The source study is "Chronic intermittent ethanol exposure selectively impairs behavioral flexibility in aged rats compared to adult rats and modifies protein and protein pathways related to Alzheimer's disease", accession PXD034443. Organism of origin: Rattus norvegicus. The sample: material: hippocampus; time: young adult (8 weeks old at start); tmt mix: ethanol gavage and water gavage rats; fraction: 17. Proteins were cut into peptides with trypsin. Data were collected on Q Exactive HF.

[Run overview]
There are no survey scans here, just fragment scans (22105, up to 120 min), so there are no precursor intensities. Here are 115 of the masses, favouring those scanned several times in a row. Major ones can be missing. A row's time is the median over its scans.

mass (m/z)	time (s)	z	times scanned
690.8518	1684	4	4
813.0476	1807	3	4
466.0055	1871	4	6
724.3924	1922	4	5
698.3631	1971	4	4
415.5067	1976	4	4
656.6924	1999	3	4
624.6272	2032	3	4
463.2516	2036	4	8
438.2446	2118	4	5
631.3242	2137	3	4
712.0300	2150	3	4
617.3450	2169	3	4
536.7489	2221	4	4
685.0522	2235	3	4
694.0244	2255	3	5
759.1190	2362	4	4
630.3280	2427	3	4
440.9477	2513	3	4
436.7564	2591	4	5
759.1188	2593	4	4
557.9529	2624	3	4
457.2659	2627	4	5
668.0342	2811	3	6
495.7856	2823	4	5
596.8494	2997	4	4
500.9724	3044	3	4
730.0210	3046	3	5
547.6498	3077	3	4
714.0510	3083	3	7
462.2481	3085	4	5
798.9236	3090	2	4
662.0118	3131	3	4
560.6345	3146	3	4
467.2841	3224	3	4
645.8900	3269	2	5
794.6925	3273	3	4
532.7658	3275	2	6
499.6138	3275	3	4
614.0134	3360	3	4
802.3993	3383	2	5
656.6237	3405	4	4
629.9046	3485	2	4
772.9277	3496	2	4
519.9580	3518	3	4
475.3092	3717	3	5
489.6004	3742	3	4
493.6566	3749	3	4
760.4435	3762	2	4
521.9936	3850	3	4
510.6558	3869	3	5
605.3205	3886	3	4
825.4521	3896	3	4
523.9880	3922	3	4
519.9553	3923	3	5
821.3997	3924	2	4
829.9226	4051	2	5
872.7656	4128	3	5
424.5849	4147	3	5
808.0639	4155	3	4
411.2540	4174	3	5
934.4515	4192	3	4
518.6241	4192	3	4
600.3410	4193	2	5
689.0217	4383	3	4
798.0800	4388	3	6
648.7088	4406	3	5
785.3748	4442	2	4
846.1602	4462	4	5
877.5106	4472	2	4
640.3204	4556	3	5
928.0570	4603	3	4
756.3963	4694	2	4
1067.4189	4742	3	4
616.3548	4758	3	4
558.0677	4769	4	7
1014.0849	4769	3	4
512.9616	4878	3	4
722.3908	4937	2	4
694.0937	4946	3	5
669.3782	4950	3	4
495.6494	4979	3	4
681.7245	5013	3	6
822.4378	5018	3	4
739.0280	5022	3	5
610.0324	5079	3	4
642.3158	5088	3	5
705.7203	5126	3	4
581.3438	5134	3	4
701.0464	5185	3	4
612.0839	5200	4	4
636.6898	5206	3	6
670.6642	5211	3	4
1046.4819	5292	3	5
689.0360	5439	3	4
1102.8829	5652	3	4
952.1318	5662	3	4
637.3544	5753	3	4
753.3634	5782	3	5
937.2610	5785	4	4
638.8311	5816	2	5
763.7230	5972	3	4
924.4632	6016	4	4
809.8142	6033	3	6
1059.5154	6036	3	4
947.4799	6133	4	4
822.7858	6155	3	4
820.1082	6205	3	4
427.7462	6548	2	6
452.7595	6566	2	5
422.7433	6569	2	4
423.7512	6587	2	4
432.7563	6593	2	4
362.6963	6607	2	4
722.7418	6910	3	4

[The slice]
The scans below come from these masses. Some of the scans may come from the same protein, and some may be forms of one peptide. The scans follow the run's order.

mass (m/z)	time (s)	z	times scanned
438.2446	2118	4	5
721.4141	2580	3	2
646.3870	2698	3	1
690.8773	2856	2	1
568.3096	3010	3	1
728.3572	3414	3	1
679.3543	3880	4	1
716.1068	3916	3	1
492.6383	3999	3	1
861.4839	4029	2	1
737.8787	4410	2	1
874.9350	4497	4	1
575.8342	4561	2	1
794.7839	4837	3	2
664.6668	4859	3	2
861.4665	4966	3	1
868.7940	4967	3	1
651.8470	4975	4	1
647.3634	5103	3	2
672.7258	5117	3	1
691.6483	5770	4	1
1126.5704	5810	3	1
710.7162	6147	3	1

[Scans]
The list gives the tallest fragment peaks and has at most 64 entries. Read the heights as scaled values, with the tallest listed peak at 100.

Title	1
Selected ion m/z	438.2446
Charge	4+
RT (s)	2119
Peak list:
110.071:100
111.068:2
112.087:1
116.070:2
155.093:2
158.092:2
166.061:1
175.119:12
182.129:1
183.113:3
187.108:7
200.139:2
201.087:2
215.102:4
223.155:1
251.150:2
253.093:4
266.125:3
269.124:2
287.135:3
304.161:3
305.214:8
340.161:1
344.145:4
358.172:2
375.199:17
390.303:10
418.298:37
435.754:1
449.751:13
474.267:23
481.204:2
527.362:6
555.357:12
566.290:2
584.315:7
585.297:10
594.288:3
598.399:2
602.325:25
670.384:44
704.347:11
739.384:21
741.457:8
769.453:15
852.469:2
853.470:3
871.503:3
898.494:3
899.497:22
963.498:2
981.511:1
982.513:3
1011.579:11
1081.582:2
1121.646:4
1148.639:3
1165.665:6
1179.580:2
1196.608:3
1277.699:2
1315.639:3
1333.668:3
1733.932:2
Annotated peaks: 175.119 is y1 +R; 304.161 is y2 +E; 375.199 is y3 +A; 474.267 is y4 +V; 602.325 is y5 +Q; 739.384 is y6 +H; 852.469 is y7 +L; 981.511 is y8 +E; 418.298 is b1 +(tmtpro)-L; 555.357 is b2 +H; 670.384 is b3 +D; 769.453 is b4 +V; 898.494 is b5 +E; 449.751 is b5 2+; 1011.579 is b6 +L; 1148.639 is b7 +H; 158.092 is y1-NH3; 287.135 is y2-NH3; 358.172 is y3-NH3; 584.315 is y5-H2O; 585.297 is y5-NH3; 963.498 is y8-H2O; 1315.639 is y11-NH3; 390.303 is a1; 527.362 is a2; 741.457 is a4; 187.108 is int. DV-CO; 201.087 is int. AE; 215.102 is int. DV; 223.155 is int. LH-CO; 251.150 is int. LH; 253.093 is int. HD; 266.125 is int. HQ; 344.145 is int. DVE; 481.204 is int. HDVE; 110.071 is H immonium; 112.087 is R-NH3 immonium; 305.214 is tag ion
ID: (tmtpro)-LHDVELHQVAER
How sure: firm, 99%

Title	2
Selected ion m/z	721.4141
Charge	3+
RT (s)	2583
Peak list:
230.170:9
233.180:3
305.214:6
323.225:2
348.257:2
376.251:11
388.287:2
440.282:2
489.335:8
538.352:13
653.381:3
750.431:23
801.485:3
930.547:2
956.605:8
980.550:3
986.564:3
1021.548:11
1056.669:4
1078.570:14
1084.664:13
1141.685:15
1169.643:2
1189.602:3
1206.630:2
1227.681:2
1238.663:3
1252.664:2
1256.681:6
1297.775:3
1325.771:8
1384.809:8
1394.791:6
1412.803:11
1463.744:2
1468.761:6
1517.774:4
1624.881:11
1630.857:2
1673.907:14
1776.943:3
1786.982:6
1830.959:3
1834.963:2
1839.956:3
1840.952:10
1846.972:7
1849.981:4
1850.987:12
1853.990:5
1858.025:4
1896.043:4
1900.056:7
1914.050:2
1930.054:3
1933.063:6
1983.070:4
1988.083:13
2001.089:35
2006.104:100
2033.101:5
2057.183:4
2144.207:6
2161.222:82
Annotated peaks: nothing assigned
ID: none found

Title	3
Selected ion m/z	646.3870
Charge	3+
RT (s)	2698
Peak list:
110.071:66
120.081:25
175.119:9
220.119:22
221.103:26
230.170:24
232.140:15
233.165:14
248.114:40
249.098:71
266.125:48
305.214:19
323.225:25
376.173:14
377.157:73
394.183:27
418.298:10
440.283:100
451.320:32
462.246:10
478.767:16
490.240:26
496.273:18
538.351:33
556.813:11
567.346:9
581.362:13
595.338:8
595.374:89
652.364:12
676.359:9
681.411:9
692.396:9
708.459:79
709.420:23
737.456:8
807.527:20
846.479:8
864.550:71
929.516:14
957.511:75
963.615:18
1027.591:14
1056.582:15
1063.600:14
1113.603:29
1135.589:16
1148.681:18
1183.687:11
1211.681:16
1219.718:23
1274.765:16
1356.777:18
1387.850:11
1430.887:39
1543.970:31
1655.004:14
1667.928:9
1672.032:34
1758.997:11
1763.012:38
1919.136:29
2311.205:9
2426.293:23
Annotated peaks: 451.320 is y1 +K(tmtpro); 538.351 is y2 +S; 595.374 is y3 +G; 708.459 is y4 +L; 807.527 is y5 +V; 864.550 is y6 +G; 963.615 is y7 +V; 957.511 is b5-NH3; 478.767 is b5-H2O 2+; 1056.582 is b6-NH3; 1113.603 is b7-NH3; 556.813 is b7-H2O 2+; 1211.681 is b8-H2O; 110.071 is H immonium; 305.214 is tag ion
ID: (tmtpro)-QHQLYVGVLGSK(tmtpro)
How sure: firm, 99%

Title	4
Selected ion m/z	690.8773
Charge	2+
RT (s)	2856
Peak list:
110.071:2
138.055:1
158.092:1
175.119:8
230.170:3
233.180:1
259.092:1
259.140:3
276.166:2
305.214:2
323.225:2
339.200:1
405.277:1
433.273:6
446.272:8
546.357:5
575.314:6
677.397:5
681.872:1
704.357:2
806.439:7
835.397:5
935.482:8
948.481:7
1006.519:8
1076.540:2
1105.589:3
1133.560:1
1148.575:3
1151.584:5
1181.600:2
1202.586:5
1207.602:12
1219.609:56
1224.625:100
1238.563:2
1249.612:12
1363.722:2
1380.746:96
Annotated peaks: 175.119 is y1 +R; 276.166 is y2 +T; 446.272 is y4 +AV; 575.314 is y5 +E; 704.357 is y6 +E; 835.397 is y7 +M; 948.481 is y8 +I; 433.273 is b1 +(tmtpro)-Q; 546.357 is b2 +I; 677.397 is b3 +M; 806.439 is b4 +E; 935.482 is b5 +E; 1006.519 is b6 +A; 1105.589 is b7 +V; 158.092 is y1-NH3; 259.140 is y2-NH3; 405.277 is a1; 681.872 is parent-H2O 2+; 1380.746 is parent; 305.214 is tag ion
ID: (tmtpro)-QIMEEAVTR
How sure: firm, 99%

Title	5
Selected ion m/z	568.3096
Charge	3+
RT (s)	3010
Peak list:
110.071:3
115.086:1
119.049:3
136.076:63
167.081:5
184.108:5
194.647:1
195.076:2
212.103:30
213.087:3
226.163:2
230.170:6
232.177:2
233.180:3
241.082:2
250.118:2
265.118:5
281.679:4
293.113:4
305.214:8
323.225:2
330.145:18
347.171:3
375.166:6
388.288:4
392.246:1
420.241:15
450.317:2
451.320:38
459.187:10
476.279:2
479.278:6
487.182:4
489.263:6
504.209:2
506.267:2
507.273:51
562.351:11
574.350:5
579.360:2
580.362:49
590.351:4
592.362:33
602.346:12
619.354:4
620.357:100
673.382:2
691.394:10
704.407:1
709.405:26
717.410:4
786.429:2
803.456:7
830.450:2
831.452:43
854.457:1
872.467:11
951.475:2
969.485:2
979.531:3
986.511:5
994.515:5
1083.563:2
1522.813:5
Annotated peaks: 451.320 is y1 +K(tmtpro); 226.163 is y1 2+; 580.362 is y2 +E; 709.405 is y3 +E; 872.467 is y4 +Y; 986.511 is y5 +N; 1083.563 is y6 +P; 420.241 is b1 +(tmtpro)-D; 507.273 is b2 +S; 620.357 is b3 +L; 717.410 is b4 +P; 831.452 is b5 +N; 994.515 is b6 +Y; 562.351 is y2-H2O; 281.679 is y2-H2O 2+; 691.394 is y3-H2O; 854.457 is y4-H2O; 969.485 is y5-NH3; 489.263 is b2-H2O; 602.346 is b3-H2O; 392.246 is a1; 479.278 is a2; 592.362 is a3; 803.456 is a5; 184.108 is int. PN-CO; 212.103 is int. PN; 265.118 is int. YE-CO; 293.113 is int. YE; 375.166 is int. PNY; 504.209 is int. PNYE; 136.076 is Y immonium; 305.214 is tag ion
ID: (tmtpro)-DSLPNYEEK(tmtpro)
How sure: firm, 99%

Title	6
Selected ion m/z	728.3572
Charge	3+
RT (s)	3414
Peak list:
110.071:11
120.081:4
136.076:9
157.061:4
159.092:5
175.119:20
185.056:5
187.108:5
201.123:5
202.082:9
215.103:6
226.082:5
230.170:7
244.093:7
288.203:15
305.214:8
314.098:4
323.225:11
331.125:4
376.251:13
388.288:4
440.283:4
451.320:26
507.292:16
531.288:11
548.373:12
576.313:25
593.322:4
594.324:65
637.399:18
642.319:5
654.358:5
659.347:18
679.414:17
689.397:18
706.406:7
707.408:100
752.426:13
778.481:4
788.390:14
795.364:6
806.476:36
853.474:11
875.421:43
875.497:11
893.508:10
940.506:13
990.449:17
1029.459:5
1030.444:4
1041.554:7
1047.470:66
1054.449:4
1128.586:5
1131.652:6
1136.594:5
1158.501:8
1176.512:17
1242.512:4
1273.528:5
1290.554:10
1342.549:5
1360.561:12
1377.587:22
Annotated peaks: 175.119 is y1 +R; 288.203 is y2 +I; 531.288 is y4 +NE; 659.347 is y5 +Q; 788.390 is y6 +E; 875.421 is y7 +S; 990.449 is y8 +D; 1047.470 is y9 +G; 1176.512 is y10 +E; 1290.554 is y11 +N; 1377.587 is y12 +S; 376.251 is b1 +(tmtpro)-A; 507.292 is b2 +M; 594.324 is b3 +S; 707.408 is b4 +L; 806.476 is b5 +V; 893.508 is b6 +S; 1136.594 is b8 +NE; 642.319 is y5-NH3; 1029.459 is y9-H2O; 1030.444 is y9-NH3; 1158.501 is y10-H2O; 1273.528 is y11-NH3; 1360.561 is y12-NH3; 576.313 is b3-H2O; 689.397 is b4-H2O; 875.497 is b6-H2O; 679.414 is a4; 778.481 is a5; 187.108 is int. VS; 201.123 is int. SL; 202.082 is int. SN; 226.082 is int. NE-H2O; 244.093 is int. NE; 331.125 is int. SNE; 305.214 is tag ion
ID: (tmtpro)-AMSLVSNEGDSEQNEIR
How sure: firm, 99%

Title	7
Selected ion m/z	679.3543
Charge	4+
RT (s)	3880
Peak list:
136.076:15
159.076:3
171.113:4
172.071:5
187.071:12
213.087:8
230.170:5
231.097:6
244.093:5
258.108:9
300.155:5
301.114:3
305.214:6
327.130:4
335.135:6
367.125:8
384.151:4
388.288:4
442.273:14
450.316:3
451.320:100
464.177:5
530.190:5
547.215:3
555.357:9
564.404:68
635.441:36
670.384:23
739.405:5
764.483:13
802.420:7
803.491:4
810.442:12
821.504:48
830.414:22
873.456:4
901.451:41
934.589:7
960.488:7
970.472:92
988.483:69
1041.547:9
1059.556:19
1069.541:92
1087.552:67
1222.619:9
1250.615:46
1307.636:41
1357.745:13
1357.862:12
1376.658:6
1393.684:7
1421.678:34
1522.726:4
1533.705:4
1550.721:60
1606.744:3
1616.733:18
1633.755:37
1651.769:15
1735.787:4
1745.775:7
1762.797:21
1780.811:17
Annotated peaks: 451.320 is y1 +K(tmtpro); 564.404 is y2 +L; 635.441 is y3 +A; 764.483 is y4 +E; 821.504 is y5 +G; 934.589 is y6 +I; 442.273 is b1 +(tmtpro)-H; 555.357 is b2 +I; 670.384 is b3 +D; 830.414 is b4 +C(cam); 901.451 is b5 +A; 988.483 is b6 +S; 1087.552 is b7 +V; 1250.615 is b8 +Y; 1307.636 is b9 +G; 1421.678 is b10 +N; 1550.721 is b11 +E; 1651.769 is b12 +T; 1780.811 is b13 +E; 803.491 is y5-H2O; 970.472 is b6-H2O; 1069.541 is b7-H2O; 1533.705 is b11-NH3; 1633.755 is b12-H2O; 1762.797 is b13-H2O; 802.420 is a4; 873.456 is a5; 960.488 is a6; 1059.556 is a7; 1222.619 is a8; 1393.684 is a10; 1522.726 is a11; 159.076 is int. AS; 171.113 is int. IG; 172.071 is int. GN; 187.071 is int. GE; 213.087 is int. ET-H2O; 231.097 is int. ET; 244.093 is int. NE; 258.108 is int. GEA; 300.155 is int. EIG; 301.114 is int. GNE; 335.135 is int. YGN; 464.177 is int. YGNE; 136.076 is Y immonium; 305.214 is tag ion
ID: (tmtpro)-HIDC(cam)ASVYGNETEIGEALK(tmtpro)
How sure: firm, 99%

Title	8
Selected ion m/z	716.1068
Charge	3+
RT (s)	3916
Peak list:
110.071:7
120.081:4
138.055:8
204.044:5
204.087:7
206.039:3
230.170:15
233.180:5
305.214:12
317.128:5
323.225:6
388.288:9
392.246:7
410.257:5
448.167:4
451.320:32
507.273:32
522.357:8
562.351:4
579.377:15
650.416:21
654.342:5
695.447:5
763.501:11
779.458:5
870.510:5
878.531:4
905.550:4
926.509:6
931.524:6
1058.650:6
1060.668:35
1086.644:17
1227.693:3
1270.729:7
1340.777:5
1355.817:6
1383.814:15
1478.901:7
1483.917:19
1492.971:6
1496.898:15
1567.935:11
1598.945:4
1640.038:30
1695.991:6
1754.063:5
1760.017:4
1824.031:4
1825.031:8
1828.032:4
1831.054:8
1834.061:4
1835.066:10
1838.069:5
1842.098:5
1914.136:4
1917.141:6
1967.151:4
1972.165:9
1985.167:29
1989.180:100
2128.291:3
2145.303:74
Annotated peaks: 451.320 is y1 +K(tmtpro); 579.377 is y2 +Q; 650.416 is y3 +A; 763.501 is y4 +L; 1060.668 is y7 +PSL; 1492.971 is y8 +K(tmtpro); 1640.038 is y9 +F; 392.246 is b1 +(tmtpro)-S; 507.273 is b2 +N(deam); 654.342 is b3 +F; 1086.644 is b4 +K(tmtpro); 1270.729 is b6 +PS; 1383.814 is b7 +L; 1496.898 is b8 +L; 1567.935 is b9 +A; 1695.991 is b10 +Q; 562.351 is y2-NH3; 1058.650 is a4; 1355.817 is a7; 120.081 is F immonium; 305.214 is tag ion
ID: (tmtpro)-SN(deam)FK(tmtpro)PSLLAQK(tmtpro)
How sure: firm, 99%

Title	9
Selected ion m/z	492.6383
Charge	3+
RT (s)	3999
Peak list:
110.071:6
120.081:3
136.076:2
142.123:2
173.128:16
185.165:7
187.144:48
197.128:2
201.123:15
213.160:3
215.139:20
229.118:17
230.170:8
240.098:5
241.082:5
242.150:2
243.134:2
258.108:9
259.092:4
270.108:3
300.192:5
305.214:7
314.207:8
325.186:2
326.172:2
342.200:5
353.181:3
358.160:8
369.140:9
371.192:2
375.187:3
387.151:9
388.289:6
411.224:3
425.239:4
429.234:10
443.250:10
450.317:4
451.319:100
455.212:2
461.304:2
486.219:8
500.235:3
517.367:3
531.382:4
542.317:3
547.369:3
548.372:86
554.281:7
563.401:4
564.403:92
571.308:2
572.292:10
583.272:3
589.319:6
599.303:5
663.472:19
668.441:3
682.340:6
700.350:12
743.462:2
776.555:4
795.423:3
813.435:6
Annotated peaks: 451.319 is y1 +K(tmtpro); 564.403 is y2 +L; 663.472 is y3 +V; 776.555 is y4 +L; 215.139 is b2 +TI; 314.207 is b3 +V; 443.250 is b4 +E; 572.292 is b5 +E; 700.350 is b6 +Q; 813.435 is b7 +L; 197.128 is b2-H2O; 425.239 is b4-H2O; 554.281 is b5-H2O; 682.340 is b6-H2O; 795.423 is b7-H2O; 187.144 is a2; 185.165 is int. IV-CO; 201.123 is int. VE-CO; 213.160 is int. IV; 229.118 is int. VE; 240.098 is int. EQ-H2O; 241.082 is int. EE-H2O; 242.150 is int. QL; 258.108 is int. EQ; 259.092 is int. EE; 342.200 is int. IVE; 353.181 is int. EQL-H2O; 358.160 is int. VEE; 369.140 is int. EEQ-H2O; 371.192 is int. EQL; 387.151 is int. EEQ; 486.219 is int. VEEQ; 500.235 is int. EEQL; 305.214 is tag ion
ID: TIVEEQLVLK(tmtpro)
How sure: firm, 99%

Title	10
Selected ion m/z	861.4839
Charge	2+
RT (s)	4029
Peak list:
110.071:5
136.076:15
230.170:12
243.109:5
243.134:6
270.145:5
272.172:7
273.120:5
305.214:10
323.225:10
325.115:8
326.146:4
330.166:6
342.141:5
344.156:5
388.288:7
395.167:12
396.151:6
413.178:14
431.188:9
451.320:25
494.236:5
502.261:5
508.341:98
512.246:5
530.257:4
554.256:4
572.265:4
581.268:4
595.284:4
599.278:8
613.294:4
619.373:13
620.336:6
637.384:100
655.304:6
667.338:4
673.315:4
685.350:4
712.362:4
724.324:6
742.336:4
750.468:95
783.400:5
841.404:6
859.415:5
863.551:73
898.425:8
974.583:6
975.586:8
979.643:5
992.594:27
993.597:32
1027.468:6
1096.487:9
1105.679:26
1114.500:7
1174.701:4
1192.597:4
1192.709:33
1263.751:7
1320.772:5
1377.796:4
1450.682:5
Annotated peaks: nothing assigned
ID: none found

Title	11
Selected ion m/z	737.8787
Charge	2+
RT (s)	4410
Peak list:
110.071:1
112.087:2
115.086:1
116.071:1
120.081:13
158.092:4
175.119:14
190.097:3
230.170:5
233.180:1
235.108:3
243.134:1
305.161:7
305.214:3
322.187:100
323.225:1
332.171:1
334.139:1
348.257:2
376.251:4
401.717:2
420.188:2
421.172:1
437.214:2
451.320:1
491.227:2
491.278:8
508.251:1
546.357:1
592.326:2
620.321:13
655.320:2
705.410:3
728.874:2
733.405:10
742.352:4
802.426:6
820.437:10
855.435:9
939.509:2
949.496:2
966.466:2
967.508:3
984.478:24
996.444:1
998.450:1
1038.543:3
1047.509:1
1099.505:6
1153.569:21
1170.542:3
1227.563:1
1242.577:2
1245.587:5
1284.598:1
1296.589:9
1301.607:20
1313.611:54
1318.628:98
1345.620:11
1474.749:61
Annotated peaks: 175.119 is y1 +R; 322.187 is y2 +F; 437.214 is y3 +D; 508.251 is y4 +A; 655.320 is y5 +F; 742.352 is y6 +S; 855.435 is y7 +I; 984.478 is y8 +E; 1099.505 is y9 +D; 376.251 is b1 +(tmtpro)-A; 491.278 is b2 +D; 620.321 is b3 +E; 733.405 is b4 +I; 820.437 is b5 +S; 967.508 is b6 +F; 1038.543 is b7 +A; 1153.569 is b8 +D; 158.092 is y1-NH3; 305.161 is y2-NH3; 420.188 is y3-NH3; 491.227 is y4-NH3; 966.466 is y8-H2O; 802.426 is b5-H2O; 949.496 is b6-H2O; 348.257 is a1; 592.326 is a3; 705.410 is a4; 939.509 is a6; 728.874 is parent-H2O 2+; 1474.749 is parent; 235.108 is int. SF; 243.134 is int. EI; 334.139 is int. FAD; 421.172 is int. SFAD; 112.087 is R-NH3 immonium; 120.081 is F immonium; 305.214 is tag ion
ID: (tmtpro)-ADEISFADFR
How sure: firm, 99%

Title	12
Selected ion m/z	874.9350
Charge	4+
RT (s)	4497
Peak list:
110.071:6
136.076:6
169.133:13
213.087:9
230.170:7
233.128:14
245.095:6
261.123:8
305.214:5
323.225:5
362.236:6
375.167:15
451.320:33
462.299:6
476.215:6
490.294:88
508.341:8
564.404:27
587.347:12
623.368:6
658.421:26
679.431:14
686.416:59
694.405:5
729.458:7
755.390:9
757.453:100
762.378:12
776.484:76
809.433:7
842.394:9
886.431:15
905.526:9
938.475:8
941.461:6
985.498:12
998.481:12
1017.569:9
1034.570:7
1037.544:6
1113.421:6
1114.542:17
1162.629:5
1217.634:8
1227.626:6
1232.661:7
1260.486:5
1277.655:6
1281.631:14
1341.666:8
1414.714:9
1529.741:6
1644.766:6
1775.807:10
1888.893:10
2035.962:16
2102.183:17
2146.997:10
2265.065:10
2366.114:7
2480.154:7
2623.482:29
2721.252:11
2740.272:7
Annotated peaks: 451.320 is y1 +K(tmtpro); 564.404 is y2 +L; 679.431 is y3 +D; 776.484 is y4 +P; 905.526 is y5 +E; 1034.570 is y6 +E; 1162.629 is y7 +Q; 1277.655 is y8 +D; 1414.714 is y9 +H; 1529.741 is y10 +D; 1644.766 is y11 +D; 1775.807 is y12 +M; 1888.893 is y13 +L; 2035.962 is y14 +F; 2265.065 is y16 +TQ; 2366.114 is y17 +T; 2480.154 is y18 +N; 2740.272 is y20 +PY; 362.236 is b1 +(tmtpro)-G; 490.294 is b2 +Q; 587.347 is b3 +P; 686.416 is b4 +V; 757.453 is b5 +A; 1017.569 is b7 +PY; 1232.661 is b9 +NT; 2721.252 is b21; 2146.997 is y15-NH3; 462.299 is a2; 658.421 is a4; 729.458 is a5; 213.087 is int. PD; 233.128 is int. PY-CO; 261.123 is int. PY; 375.167 is int. PYN; 476.215 is int. PYNT; 110.071 is H immonium; 136.076 is Y immonium; 305.214 is tag ion
ID: (tmtpro)-GQPVAPYNTTQFLMDDHDQEEPDLK(tmtpro)
How sure: firm, 99%

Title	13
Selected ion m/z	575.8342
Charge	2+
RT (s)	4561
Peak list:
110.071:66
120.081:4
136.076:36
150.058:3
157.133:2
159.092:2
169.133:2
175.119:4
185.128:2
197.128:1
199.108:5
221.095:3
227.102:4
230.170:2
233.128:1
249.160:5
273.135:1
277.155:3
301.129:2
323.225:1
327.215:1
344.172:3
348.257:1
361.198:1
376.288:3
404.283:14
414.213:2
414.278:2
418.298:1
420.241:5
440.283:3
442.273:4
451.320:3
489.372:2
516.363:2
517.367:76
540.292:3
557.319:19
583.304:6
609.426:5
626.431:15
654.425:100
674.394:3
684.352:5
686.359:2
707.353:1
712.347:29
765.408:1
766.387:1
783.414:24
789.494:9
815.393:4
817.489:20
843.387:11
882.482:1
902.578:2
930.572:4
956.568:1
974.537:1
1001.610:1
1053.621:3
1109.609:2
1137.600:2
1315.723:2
Annotated peaks: 150.058 is y1 +M; 221.095 is y2 +A; 404.283 is b1 +(tmtpro)-V; 517.367 is b2 +L; 654.425 is b3 +H; 817.489 is b4 +Y; 930.572 is b5 +L; 1001.610 is b6 +A; 376.288 is a1; 489.372 is a2; 626.431 is a3; 789.494 is a4; 902.578 is a5; 157.133 is int. LA-CO; 185.128 is int. LA; 249.160 is int. YL-CO; 273.135 is int. HY-CO; 277.155 is int. YL; 301.129 is int. HY; 414.213 is int. LHY; 110.071 is H immonium; 136.076 is Y immonium
ID: (tmtpro)-VLHYLAM
How sure: good, 95%

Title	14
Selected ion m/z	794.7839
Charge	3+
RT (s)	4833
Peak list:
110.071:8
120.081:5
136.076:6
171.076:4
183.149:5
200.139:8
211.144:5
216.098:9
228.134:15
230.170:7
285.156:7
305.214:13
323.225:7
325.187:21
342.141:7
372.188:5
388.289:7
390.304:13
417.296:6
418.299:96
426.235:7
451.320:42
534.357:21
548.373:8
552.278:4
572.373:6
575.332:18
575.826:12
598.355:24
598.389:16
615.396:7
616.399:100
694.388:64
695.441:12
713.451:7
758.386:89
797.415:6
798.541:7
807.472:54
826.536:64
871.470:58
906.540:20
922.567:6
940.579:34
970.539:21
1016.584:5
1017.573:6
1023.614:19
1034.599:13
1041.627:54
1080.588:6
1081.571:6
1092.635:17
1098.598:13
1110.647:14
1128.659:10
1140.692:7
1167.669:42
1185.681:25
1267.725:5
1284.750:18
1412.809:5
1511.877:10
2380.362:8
Annotated peaks: 451.320 is y1 +K(tmtpro); 598.355 is y2 +M(ox); 758.386 is y3 +C(cam); 871.470 is y4 +I; 970.539 is y5 +V; 1098.598 is y6 +Q; 418.299 is b1 +(tmtpro)-I; 616.399 is b3 +PT; 713.451 is b4 +P; 826.536 is b5 +L; 940.579 is b6 +N; 1041.627 is b7 +T; 1128.659 is b8 +S; 1185.681 is b9 +G; 1284.750 is b10 +V; 1412.809 is b11 +Q; 1511.877 is b12 +V; 534.357 is y2-CH4SO; 694.388 is y3-CH4SO; 807.472 is y4-CH4SO; 906.540 is y5-CH4SO; 1034.599 is y6-CH4SO; 1081.571 is y6-NH3; 598.389 is b3-H2O; 695.441 is b4-H2O; 922.567 is b6-H2O; 1023.614 is b7-H2O; 1110.647 is b8-H2O; 1167.669 is b9-H2O; 1267.725 is b10-NH3; 390.304 is a1; 798.541 is a5; 183.149 is int. PL-CO; 200.139 is int. LN-CO; 211.144 is int. PL; 216.098 is int. NT; 228.134 is int. LN; 285.156 is int. GVQ; 325.187 is int. PLN; 372.188 is int. SGVQ; 426.235 is int. TPLN; 305.214 is tag ion
ID: (tmtpro)-IPTPLNTSGVQVIC(cam)M(ox)K(tmtpro)
How sure: firm, 99%

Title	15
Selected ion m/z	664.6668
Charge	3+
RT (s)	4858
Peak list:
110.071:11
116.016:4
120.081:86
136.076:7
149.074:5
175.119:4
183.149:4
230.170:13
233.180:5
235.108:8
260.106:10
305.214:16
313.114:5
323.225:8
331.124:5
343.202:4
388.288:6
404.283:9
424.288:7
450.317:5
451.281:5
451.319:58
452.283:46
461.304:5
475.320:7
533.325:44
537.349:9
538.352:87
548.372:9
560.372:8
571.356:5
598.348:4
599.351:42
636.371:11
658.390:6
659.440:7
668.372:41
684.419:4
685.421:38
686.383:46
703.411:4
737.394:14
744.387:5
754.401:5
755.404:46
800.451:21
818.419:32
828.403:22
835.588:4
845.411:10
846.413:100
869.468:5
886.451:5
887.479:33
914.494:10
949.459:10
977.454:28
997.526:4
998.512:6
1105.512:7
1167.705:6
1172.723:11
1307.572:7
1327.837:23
Annotated peaks: 451.319 is y1 +K(tmtpro); 538.352 is y2 +S; 685.421 is y3 +F; 800.451 is y4 +D; 887.479 is y5 +S; 452.283 is b1 +(tmtpro)-F; 599.351 is b2 +F; 686.383 is b3 +S; 846.413 is b4 +C(cam); 977.454 is b5 +M; 1105.512 is b6 +Q; 1307.572 is b8 +SD; 869.468 is y5-H2O; 997.526 is y6-H2O; 998.512 is y6-NH3; 668.372 is b3-H2O; 828.403 is b4-H2O; 424.288 is a1; 571.356 is a2; 658.390 is a3; 818.419 is a4; 949.459 is a5; 235.108 is int. FS; 260.106 is int. MQ; 313.114 is int. QSD-H2O; 331.124 is int. QSD; 120.081 is F immonium; 305.214 is tag ion
ID: (tmtpro)-FFSC(cam)MQSDFSK(tmtpro)
How sure: firm, 99%

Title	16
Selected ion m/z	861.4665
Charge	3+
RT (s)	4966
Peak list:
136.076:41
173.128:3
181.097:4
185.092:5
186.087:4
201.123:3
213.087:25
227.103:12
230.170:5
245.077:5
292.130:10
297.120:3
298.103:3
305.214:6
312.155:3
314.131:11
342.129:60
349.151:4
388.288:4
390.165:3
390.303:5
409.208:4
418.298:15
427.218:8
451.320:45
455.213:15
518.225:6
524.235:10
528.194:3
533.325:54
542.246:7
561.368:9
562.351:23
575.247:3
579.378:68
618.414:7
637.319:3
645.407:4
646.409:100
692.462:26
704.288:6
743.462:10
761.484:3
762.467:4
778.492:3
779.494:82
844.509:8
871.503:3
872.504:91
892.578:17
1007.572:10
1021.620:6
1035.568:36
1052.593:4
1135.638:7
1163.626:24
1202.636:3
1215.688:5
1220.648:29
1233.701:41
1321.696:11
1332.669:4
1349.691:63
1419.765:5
Annotated peaks: 451.320 is y1 +K(tmtpro); 579.378 is y2 +Q; 692.462 is y3 +I; 779.494 is y4 +S; 892.578 is y5 +I; 1021.620 is y6 +E; 1233.701 is y8 +PD; 1419.765 is y10 +GE; 418.298 is b1 +(tmtpro)-I; 533.325 is b2 +D; 646.409 is b3 +L; 743.462 is b4 +P; 872.504 is b5 +E; 1035.568 is b6 +Y; 1163.626 is b7 +Q; 1220.648 is b8 +G; 1349.691 is b9 +E; 561.368 is y2-H2O; 562.351 is y2-NH3; 761.484 is y4-H2O; 762.467 is y4-NH3; 1215.688 is y8-H2O; 1202.636 is b8-H2O; 1332.669 is b9-NH3; 390.303 is a1; 618.414 is a3; 844.509 is a5; 1007.572 is a6; 1135.638 is a7; 1321.696 is a9; 173.128 is int. IS-CO; 185.092 is int. PD-CO; 186.087 is int. QG; 201.123 is int. IS; 213.087 is int. PD; 227.103 is int. PE; 245.077 is int. DE; 292.130 is int. YQ; 342.129 is int. EPD; 349.151 is int. YQG; 390.165 is int. PEY; 455.213 is int. DLPE; 518.225 is int. PEYQ; 542.246 is int. PDEIS; 575.247 is int. PEYQG; 704.288 is int. PEYQGE; 136.076 is Y immonium; 305.214 is tag ion
ID: (tmtpro)-IDLPEYQGEPDEISIQK(tmtpro)
How sure: firm, 99%

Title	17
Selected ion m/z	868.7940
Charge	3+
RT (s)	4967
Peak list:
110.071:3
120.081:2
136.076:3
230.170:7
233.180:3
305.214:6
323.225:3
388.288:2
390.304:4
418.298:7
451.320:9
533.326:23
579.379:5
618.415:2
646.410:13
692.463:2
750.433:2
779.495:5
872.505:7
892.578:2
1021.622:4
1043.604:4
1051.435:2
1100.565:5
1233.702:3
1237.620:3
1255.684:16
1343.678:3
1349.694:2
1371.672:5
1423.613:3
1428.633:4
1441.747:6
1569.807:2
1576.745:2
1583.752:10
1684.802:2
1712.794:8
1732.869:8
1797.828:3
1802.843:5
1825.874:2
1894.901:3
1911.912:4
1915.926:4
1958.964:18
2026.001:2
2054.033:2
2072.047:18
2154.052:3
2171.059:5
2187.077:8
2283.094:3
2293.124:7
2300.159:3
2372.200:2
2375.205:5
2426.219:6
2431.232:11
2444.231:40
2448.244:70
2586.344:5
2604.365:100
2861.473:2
Against scan 16, this peptide measures about 21.98 Da heavier. The peaks in common include that scan's b5, b9, y1, y2, y3, y4, y5 and y6. Shifted by that mass: that scan's y8 to 1255.684, y10 to 1441.747.
Annotated peaks: 451.320 is y1 +K(tmtpro); 579.379 is y2 +Q; 692.463 is y3 +I; 779.495 is y4 +S; 892.578 is y5 +I; 1021.622 is y6 +E; 1255.684 is y8 +PD(na); 1441.747 is y10 +GE; 1569.807 is y11 +Q; 1732.869 is y12 +Y; 1958.964 is y14 +PE; 2072.047 is y15 +L; 2187.077 is y16 +D; 418.298 is b1 +(tmtpro)-I; 533.326 is b2 +D; 646.410 is b3 +L; 872.505 is b5 +PE; 1349.694 is b9; 1583.752 is b11 +PD(na); 1712.794 is b12 +E; 1825.874 is b13 +I; 2026.001 is b15 +SI; 2154.052 is b16 +Q; 2054.033 is y15-H2O; 1894.901 is b14-H2O; 390.304 is a1; 618.415 is a3; 1684.802 is a12; 2604.365 is parent; 136.076 is Y immonium; 305.214 is tag ion
ID: (tmtpro)-IDLPEYQGEPDEISIQK(tmtpro) with a sodium ion in place of a proton (+21.982 Da) (unlocalised)
How sure: good, 90%

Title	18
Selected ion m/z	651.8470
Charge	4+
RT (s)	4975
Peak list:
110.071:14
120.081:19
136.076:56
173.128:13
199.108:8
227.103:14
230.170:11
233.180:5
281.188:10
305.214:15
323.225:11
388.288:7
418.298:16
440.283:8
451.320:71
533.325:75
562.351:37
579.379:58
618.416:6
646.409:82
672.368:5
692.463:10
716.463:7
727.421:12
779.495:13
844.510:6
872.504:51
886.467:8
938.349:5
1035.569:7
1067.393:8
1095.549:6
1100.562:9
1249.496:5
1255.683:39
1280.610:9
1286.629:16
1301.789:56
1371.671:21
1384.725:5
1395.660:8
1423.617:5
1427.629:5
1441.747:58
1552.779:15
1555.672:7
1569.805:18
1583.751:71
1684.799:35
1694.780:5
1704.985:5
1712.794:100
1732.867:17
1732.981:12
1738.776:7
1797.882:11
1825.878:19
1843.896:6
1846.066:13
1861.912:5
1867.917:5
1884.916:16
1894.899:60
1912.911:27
The same neutral mass as scan 17, in a different charge state and at about the same time. Shared peaks include scan 17's y1, y2, y3, y4, y8, y10, y11 and y12.
Annotated peaks: 451.320 is y1 +K(tmtpro); 579.379 is y2 +Q; 692.463 is y3 +I; 779.495 is y4 +S; 1255.683 is y8; 1384.725 is y9 +E; 1441.747 is y10 +G; 1569.805 is y11 +Q; 1732.867 is y12 +Y; 1861.912 is y13 +E; 418.298 is b1 +(tmtpro)-I; 533.325 is b2 +D; 646.409 is b3 +L; 872.504 is b5 +PE; 1035.569 is b6 +Y; 1583.751 is b11; 1712.794 is b12 +E; 1825.878 is b13 +I; 1912.911 is b14 +S; 562.351 is y2-NH3; 1552.779 is y11-NH3; 1843.896 is y13-H2O; 1694.780 is b12-H2O; 1894.899 is b14-H2O; 618.416 is a3; 844.510 is a5; 1684.799 is a12; 1797.882 is a13; 1884.916 is a14; 199.108 is int. PE-CO; 227.103 is int. PE; 136.076 is Y immonium; 305.214 is tag ion
ID: (tmtpro)-IDLPEYQGEPDEISIQK(tmtpro) with a sodium ion in place of a proton (+21.982 Da) (unlocalised)
How sure: good, 90%

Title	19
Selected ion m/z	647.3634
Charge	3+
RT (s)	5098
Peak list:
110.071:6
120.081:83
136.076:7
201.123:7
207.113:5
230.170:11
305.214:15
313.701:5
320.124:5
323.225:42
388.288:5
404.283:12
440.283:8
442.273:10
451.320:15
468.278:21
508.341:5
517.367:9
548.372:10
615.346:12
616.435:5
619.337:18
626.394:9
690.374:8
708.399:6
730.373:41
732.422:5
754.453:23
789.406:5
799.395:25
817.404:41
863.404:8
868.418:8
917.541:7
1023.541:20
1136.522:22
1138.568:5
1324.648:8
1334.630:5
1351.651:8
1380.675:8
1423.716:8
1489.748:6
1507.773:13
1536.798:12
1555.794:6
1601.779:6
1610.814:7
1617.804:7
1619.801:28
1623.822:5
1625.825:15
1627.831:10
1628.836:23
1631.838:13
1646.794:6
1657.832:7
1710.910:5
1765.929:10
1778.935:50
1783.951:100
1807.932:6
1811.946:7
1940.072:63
Annotated peaks: nothing assigned
ID: not identified

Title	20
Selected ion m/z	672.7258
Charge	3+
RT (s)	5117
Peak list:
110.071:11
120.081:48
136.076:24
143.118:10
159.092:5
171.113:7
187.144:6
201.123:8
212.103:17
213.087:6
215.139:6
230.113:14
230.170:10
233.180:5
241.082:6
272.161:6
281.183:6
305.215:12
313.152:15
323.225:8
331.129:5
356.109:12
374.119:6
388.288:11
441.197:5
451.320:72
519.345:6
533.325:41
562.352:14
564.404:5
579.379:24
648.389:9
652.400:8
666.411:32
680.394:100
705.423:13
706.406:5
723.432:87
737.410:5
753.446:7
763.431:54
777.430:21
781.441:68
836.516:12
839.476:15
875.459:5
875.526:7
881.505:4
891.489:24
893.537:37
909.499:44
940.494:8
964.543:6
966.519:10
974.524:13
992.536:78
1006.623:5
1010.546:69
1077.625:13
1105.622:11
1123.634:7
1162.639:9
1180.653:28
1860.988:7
Annotated peaks: 451.320 is y1 +K(tmtpro); 579.379 is y2 +Q; 666.411 is y3 +S; 723.432 is y4 +G; 836.516 is y5 +L; 893.537 is y6 +G; 1006.623 is y7 +L; 533.325 is b2 +(tmtpro)-N(deam)L; 680.394 is b3 +F; 781.441 is b4 +T; 909.499 is b5 +Q; 1010.546 is b6 +T; 1123.634 is b7 +L; 1180.653 is b8 +G; 562.352 is y2-NH3; 705.423 is y4-H2O; 706.406 is y4-NH3; 875.526 is y6-H2O; 763.431 is b4-H2O; 891.489 is b5-H2O; 992.536 is b6-H2O; 1105.622 is b7-H2O; 1162.639 is b8-H2O; 652.400 is a3; 753.446 is a4; 881.505 is a5; 143.118 is int. LG-CO; 171.113 is int. LG; 187.144 is int. TL-CO; 212.103 is int. TQ-H2O; 215.139 is int. TL; 230.113 is int. TQ; 272.161 is int. TLG; 120.081 is F immonium; 305.215 is tag ion
ID: (tmtpro)-N(deam)LFTQTLGLGSQK(tmtpro)
How sure: good, 95%

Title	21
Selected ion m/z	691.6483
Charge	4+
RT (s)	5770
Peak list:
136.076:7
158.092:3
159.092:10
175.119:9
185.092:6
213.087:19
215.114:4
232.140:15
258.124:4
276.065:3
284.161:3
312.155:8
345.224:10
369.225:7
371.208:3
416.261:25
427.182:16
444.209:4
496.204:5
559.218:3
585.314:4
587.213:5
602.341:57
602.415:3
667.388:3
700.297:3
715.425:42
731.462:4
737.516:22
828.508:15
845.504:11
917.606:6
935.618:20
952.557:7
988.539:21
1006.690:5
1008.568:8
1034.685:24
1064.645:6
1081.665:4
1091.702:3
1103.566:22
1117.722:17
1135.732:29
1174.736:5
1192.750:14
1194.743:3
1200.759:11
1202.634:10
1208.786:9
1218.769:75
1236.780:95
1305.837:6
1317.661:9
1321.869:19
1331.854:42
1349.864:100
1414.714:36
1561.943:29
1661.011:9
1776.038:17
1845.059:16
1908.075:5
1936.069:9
Annotated peaks: 175.119 is y1 +R; 232.140 is y2 +G; 345.224 is y3 +I; 416.261 is y4 +A; 602.341 is y5 +W; 715.425 is y6 +L; 828.508 is y7 +L; 988.539 is y8 +C(cam); 1103.566 is y9 +D; 1202.634 is y10 +V; 1317.661 is y11 +D; 1414.714 is y12 +P; 737.516 is b1 +(tmtpro)-K(tmtpro); 935.618 is b3 +PT; 1034.685 is b4 +V; 1135.732 is b5 +T; 1236.780 is b6 +T; 1349.864 is b7 +I; 1561.943 is b9 +PD; 1661.011 is b10 +V; 1776.038 is b11 +D; 1936.069 is b12 +C(cam); 158.092 is y1-NH3; 215.114 is y2-NH3; 585.314 is y5-NH3; 917.606 is b3-H2O; 1117.722 is b5-H2O; 1218.769 is b6-H2O; 1331.854 is b7-H2O; 1006.690 is a4; 1208.786 is a6; 1321.869 is a7; 1908.075 is a12; 185.092 is int. PD-CO; 213.087 is int. PD; 258.124 is int. WA; 276.065 is int. DC(cam); 312.155 is int. PDV; 371.208 is int. LWA; 427.182 is int. PDVD; 587.213 is int. PDVDC(cam); 700.297 is int. PDVDC(cam)L; 159.092 is W immonium
ID: (tmtpro)-K(tmtpro)PTVTTIPDVDC(cam)LLWAIGR
How sure: firm, 99%

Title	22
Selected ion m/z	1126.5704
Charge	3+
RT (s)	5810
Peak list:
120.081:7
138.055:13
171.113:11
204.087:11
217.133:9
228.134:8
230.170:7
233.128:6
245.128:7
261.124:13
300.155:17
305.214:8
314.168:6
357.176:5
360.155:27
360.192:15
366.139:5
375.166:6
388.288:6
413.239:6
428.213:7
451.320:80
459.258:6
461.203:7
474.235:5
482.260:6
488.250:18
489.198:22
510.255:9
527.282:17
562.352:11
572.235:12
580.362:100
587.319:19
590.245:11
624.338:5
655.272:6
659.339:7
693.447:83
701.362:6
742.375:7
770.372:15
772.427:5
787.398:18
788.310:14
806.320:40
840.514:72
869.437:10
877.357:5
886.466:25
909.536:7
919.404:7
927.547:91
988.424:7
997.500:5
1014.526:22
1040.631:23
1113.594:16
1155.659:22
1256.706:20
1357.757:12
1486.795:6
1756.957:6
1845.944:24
Annotated peaks: 451.320 is y1 +K(tmtpro); 580.362 is y2 +E; 693.447 is y3 +L; 840.514 is y4 +F; 927.547 is y5 +S; 1040.631 is y6 +L; 1155.659 is y7 +D; 1256.706 is y8 +T; 1357.757 is y9 +T; 1486.795 is y10 +E; 1845.944 is y13 +PFD; 171.113 is b2 +VA; 300.155 is b3 +E; 413.239 is b4 +L; 527.282 is b5 +N; 624.338 is b6 +P; 787.398 is b7 +Y; 886.466 is b8 +V; 1014.526 is b9 +Q; 1113.594 is b10 +V; 562.352 is y2-H2O; 909.536 is y5-H2O; 510.255 is b5-NH3; 770.372 is b7-NH3; 869.437 is b8-NH3; 997.500 is b9-NH3; 217.133 is int. PF-CO; 228.134 is int. LN; 233.128 is int. PY-CO; 245.128 is int. PF; 261.124 is int. PY; 314.168 is int. AEL; 357.176 is int. ELN; 360.155 is int. PFD; 360.192 is int. PYV; 375.166 is int. NPY; 428.213 is int. AELN; 474.235 is int. NPYV; 488.250 is int. LNPY; 489.198 is int. PFDE; 587.319 is int. PYVQV; 590.245 is int. PFDET; 120.081 is F immonium; 305.214 is tag ion
ID: VAELNPYVQVSSSSAPFDETTDLSFLEK(tmtpro)
How sure: firm, 99%

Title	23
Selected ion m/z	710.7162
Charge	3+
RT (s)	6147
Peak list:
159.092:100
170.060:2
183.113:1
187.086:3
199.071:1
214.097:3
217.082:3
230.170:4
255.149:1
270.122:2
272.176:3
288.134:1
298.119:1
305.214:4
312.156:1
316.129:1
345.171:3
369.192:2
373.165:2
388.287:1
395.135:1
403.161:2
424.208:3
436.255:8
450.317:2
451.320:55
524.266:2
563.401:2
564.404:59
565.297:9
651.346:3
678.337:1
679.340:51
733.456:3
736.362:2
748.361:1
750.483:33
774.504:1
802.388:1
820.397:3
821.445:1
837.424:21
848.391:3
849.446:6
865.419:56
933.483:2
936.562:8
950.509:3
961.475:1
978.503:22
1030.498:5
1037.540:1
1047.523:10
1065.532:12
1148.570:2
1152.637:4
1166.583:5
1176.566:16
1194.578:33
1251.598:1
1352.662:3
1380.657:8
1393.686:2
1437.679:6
Annotated peaks: 451.320 is y1 +K(tmtpro); 564.404 is y2 +L; 750.483 is y3 +W; 936.562 is y4 +W; 1152.637 is y6 +SE; 436.255 is b1 +(tmtpro)-M; 565.297 is b2 +E; 679.340 is b3 +N; 865.419 is b4 +W; 978.503 is b5 +L; 1065.532 is b6 +S; 1194.578 is b7 +E; 1380.657 is b8 +W; 733.456 is y3-NH3; 848.391 is b4-NH3; 961.475 is b5-NH3; 1047.523 is b6-H2O; 1176.566 is b7-H2O; 651.346 is a3; 837.424 is a4; 950.509 is a5; 1037.540 is a6; 1166.583 is a7; 1352.662 is a8; 199.071 is int. SE-H2O; 217.082 is int. SE; 288.134 is int. EW-CO; 298.119 is int. EW-H2O; 316.129 is int. EW; 345.171 is int. WW-CO; 373.165 is int. WW; 403.161 is int. SEW; 159.092 is W immonium; 305.214 is tag ion
ID: (tmtpro)-MENWLSEWWLK(tmtpro)
How sure: firm, 99%

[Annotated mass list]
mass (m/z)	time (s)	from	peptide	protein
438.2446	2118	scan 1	(tmtpro)-LHDVELHQVAER	Gnb5
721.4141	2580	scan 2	unknown	-
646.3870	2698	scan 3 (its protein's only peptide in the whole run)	(tmtpro)-QHQLYVGVLGSK(tmtpro)	Ddah1 (rests on one peptide)
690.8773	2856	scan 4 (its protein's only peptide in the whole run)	(tmtpro)-QIMEEAVTR	Sgsm1 (rests on one peptide)
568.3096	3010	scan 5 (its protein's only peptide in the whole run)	(tmtpro)-DSLPNYEEK(tmtpro)	Adi1 (rests on one peptide)
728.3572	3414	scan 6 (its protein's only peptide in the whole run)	(tmtpro)-AMSLVSNEGDSEQNEIR	Itpr2 (rests on one peptide)
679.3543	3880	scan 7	(tmtpro)-HIDC(cam)ASVYGNETEIGEALK(tmtpro)	Akr1a1
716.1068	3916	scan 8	(tmtpro)-SN(deam)FK(tmtpro)PSLLAQK(tmtpro)	Ap2m1
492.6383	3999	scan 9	TIVEEQLVLK(tmtpro)	Acad9
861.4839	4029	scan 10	unknown	-
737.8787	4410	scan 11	(tmtpro)-ADEISFADFR	Rab3gap1
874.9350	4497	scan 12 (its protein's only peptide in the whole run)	(tmtpro)-GQPVAPYNTTQFLMDDHDQEEPDLK(tmtpro)	Hexim1 (rests on one peptide)
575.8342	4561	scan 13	(tmtpro)-VLHYLAM	Rab3gap1
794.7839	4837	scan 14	(tmtpro)-IPTPLNTSGVQVIC(cam)M(ox)K(tmtpro)	Ap2m1
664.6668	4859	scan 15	(tmtpro)-FFSC(cam)MQSDFSK(tmtpro)	Sirt2
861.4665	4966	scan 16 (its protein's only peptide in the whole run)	(tmtpro)-IDLPEYQGEPDEISIQK(tmtpro)	Itpa (rests on one peptide)
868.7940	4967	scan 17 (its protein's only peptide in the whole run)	(tmtpro)-IDLPEYQGEPDEISIQK(tmtpro) plus a sodium ion in place of a proton (+21.982 Da), site not determined	Itpa (rests on one peptide)
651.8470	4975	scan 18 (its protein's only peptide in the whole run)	(tmtpro)-IDLPEYQGEPDEISIQK(tmtpro) with a sodium ion in place of a proton (+21.982 Da); the site is not settled	Itpa (rests on one peptide)
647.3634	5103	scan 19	unknown	-
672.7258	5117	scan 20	(tmtpro)-N(deam)LFTQTLGLGSQK(tmtpro)	Sirt2
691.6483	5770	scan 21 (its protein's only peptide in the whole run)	(tmtpro)-K(tmtpro)PTVTTIPDVDC(cam)LLWAIGR	Gsr (rests on one peptide)
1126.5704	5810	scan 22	VAELNPYVQVSSSSAPFDETTDLSFLEK(tmtpro)	Uba6
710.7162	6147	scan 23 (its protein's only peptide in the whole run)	(tmtpro)-MENWLSEWWLK(tmtpro)	Crat (rests on one peptide)

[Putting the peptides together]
- Scans 8 and 14: 2 peptides of AP-2 complex subunit mu (Ap2m1, P84092). These scans cover residues 309-319 and 324-339 of its 435 residues.
- Scans 11 and 13: 2 peptides of Rab3 GTPase-activating protein catalytic subunit (Rab3gap1, F1LP59). These scans cover residues 88-97 and 790-796 of its 1014 residues.
- Scans 15 and 20: 2 peptides of NAD-dependent protein deacetylase sirtuin-2 (Sirt2, Q5RJQ4). These scans cover residues 6-18 and 206-216 of its 350 residues.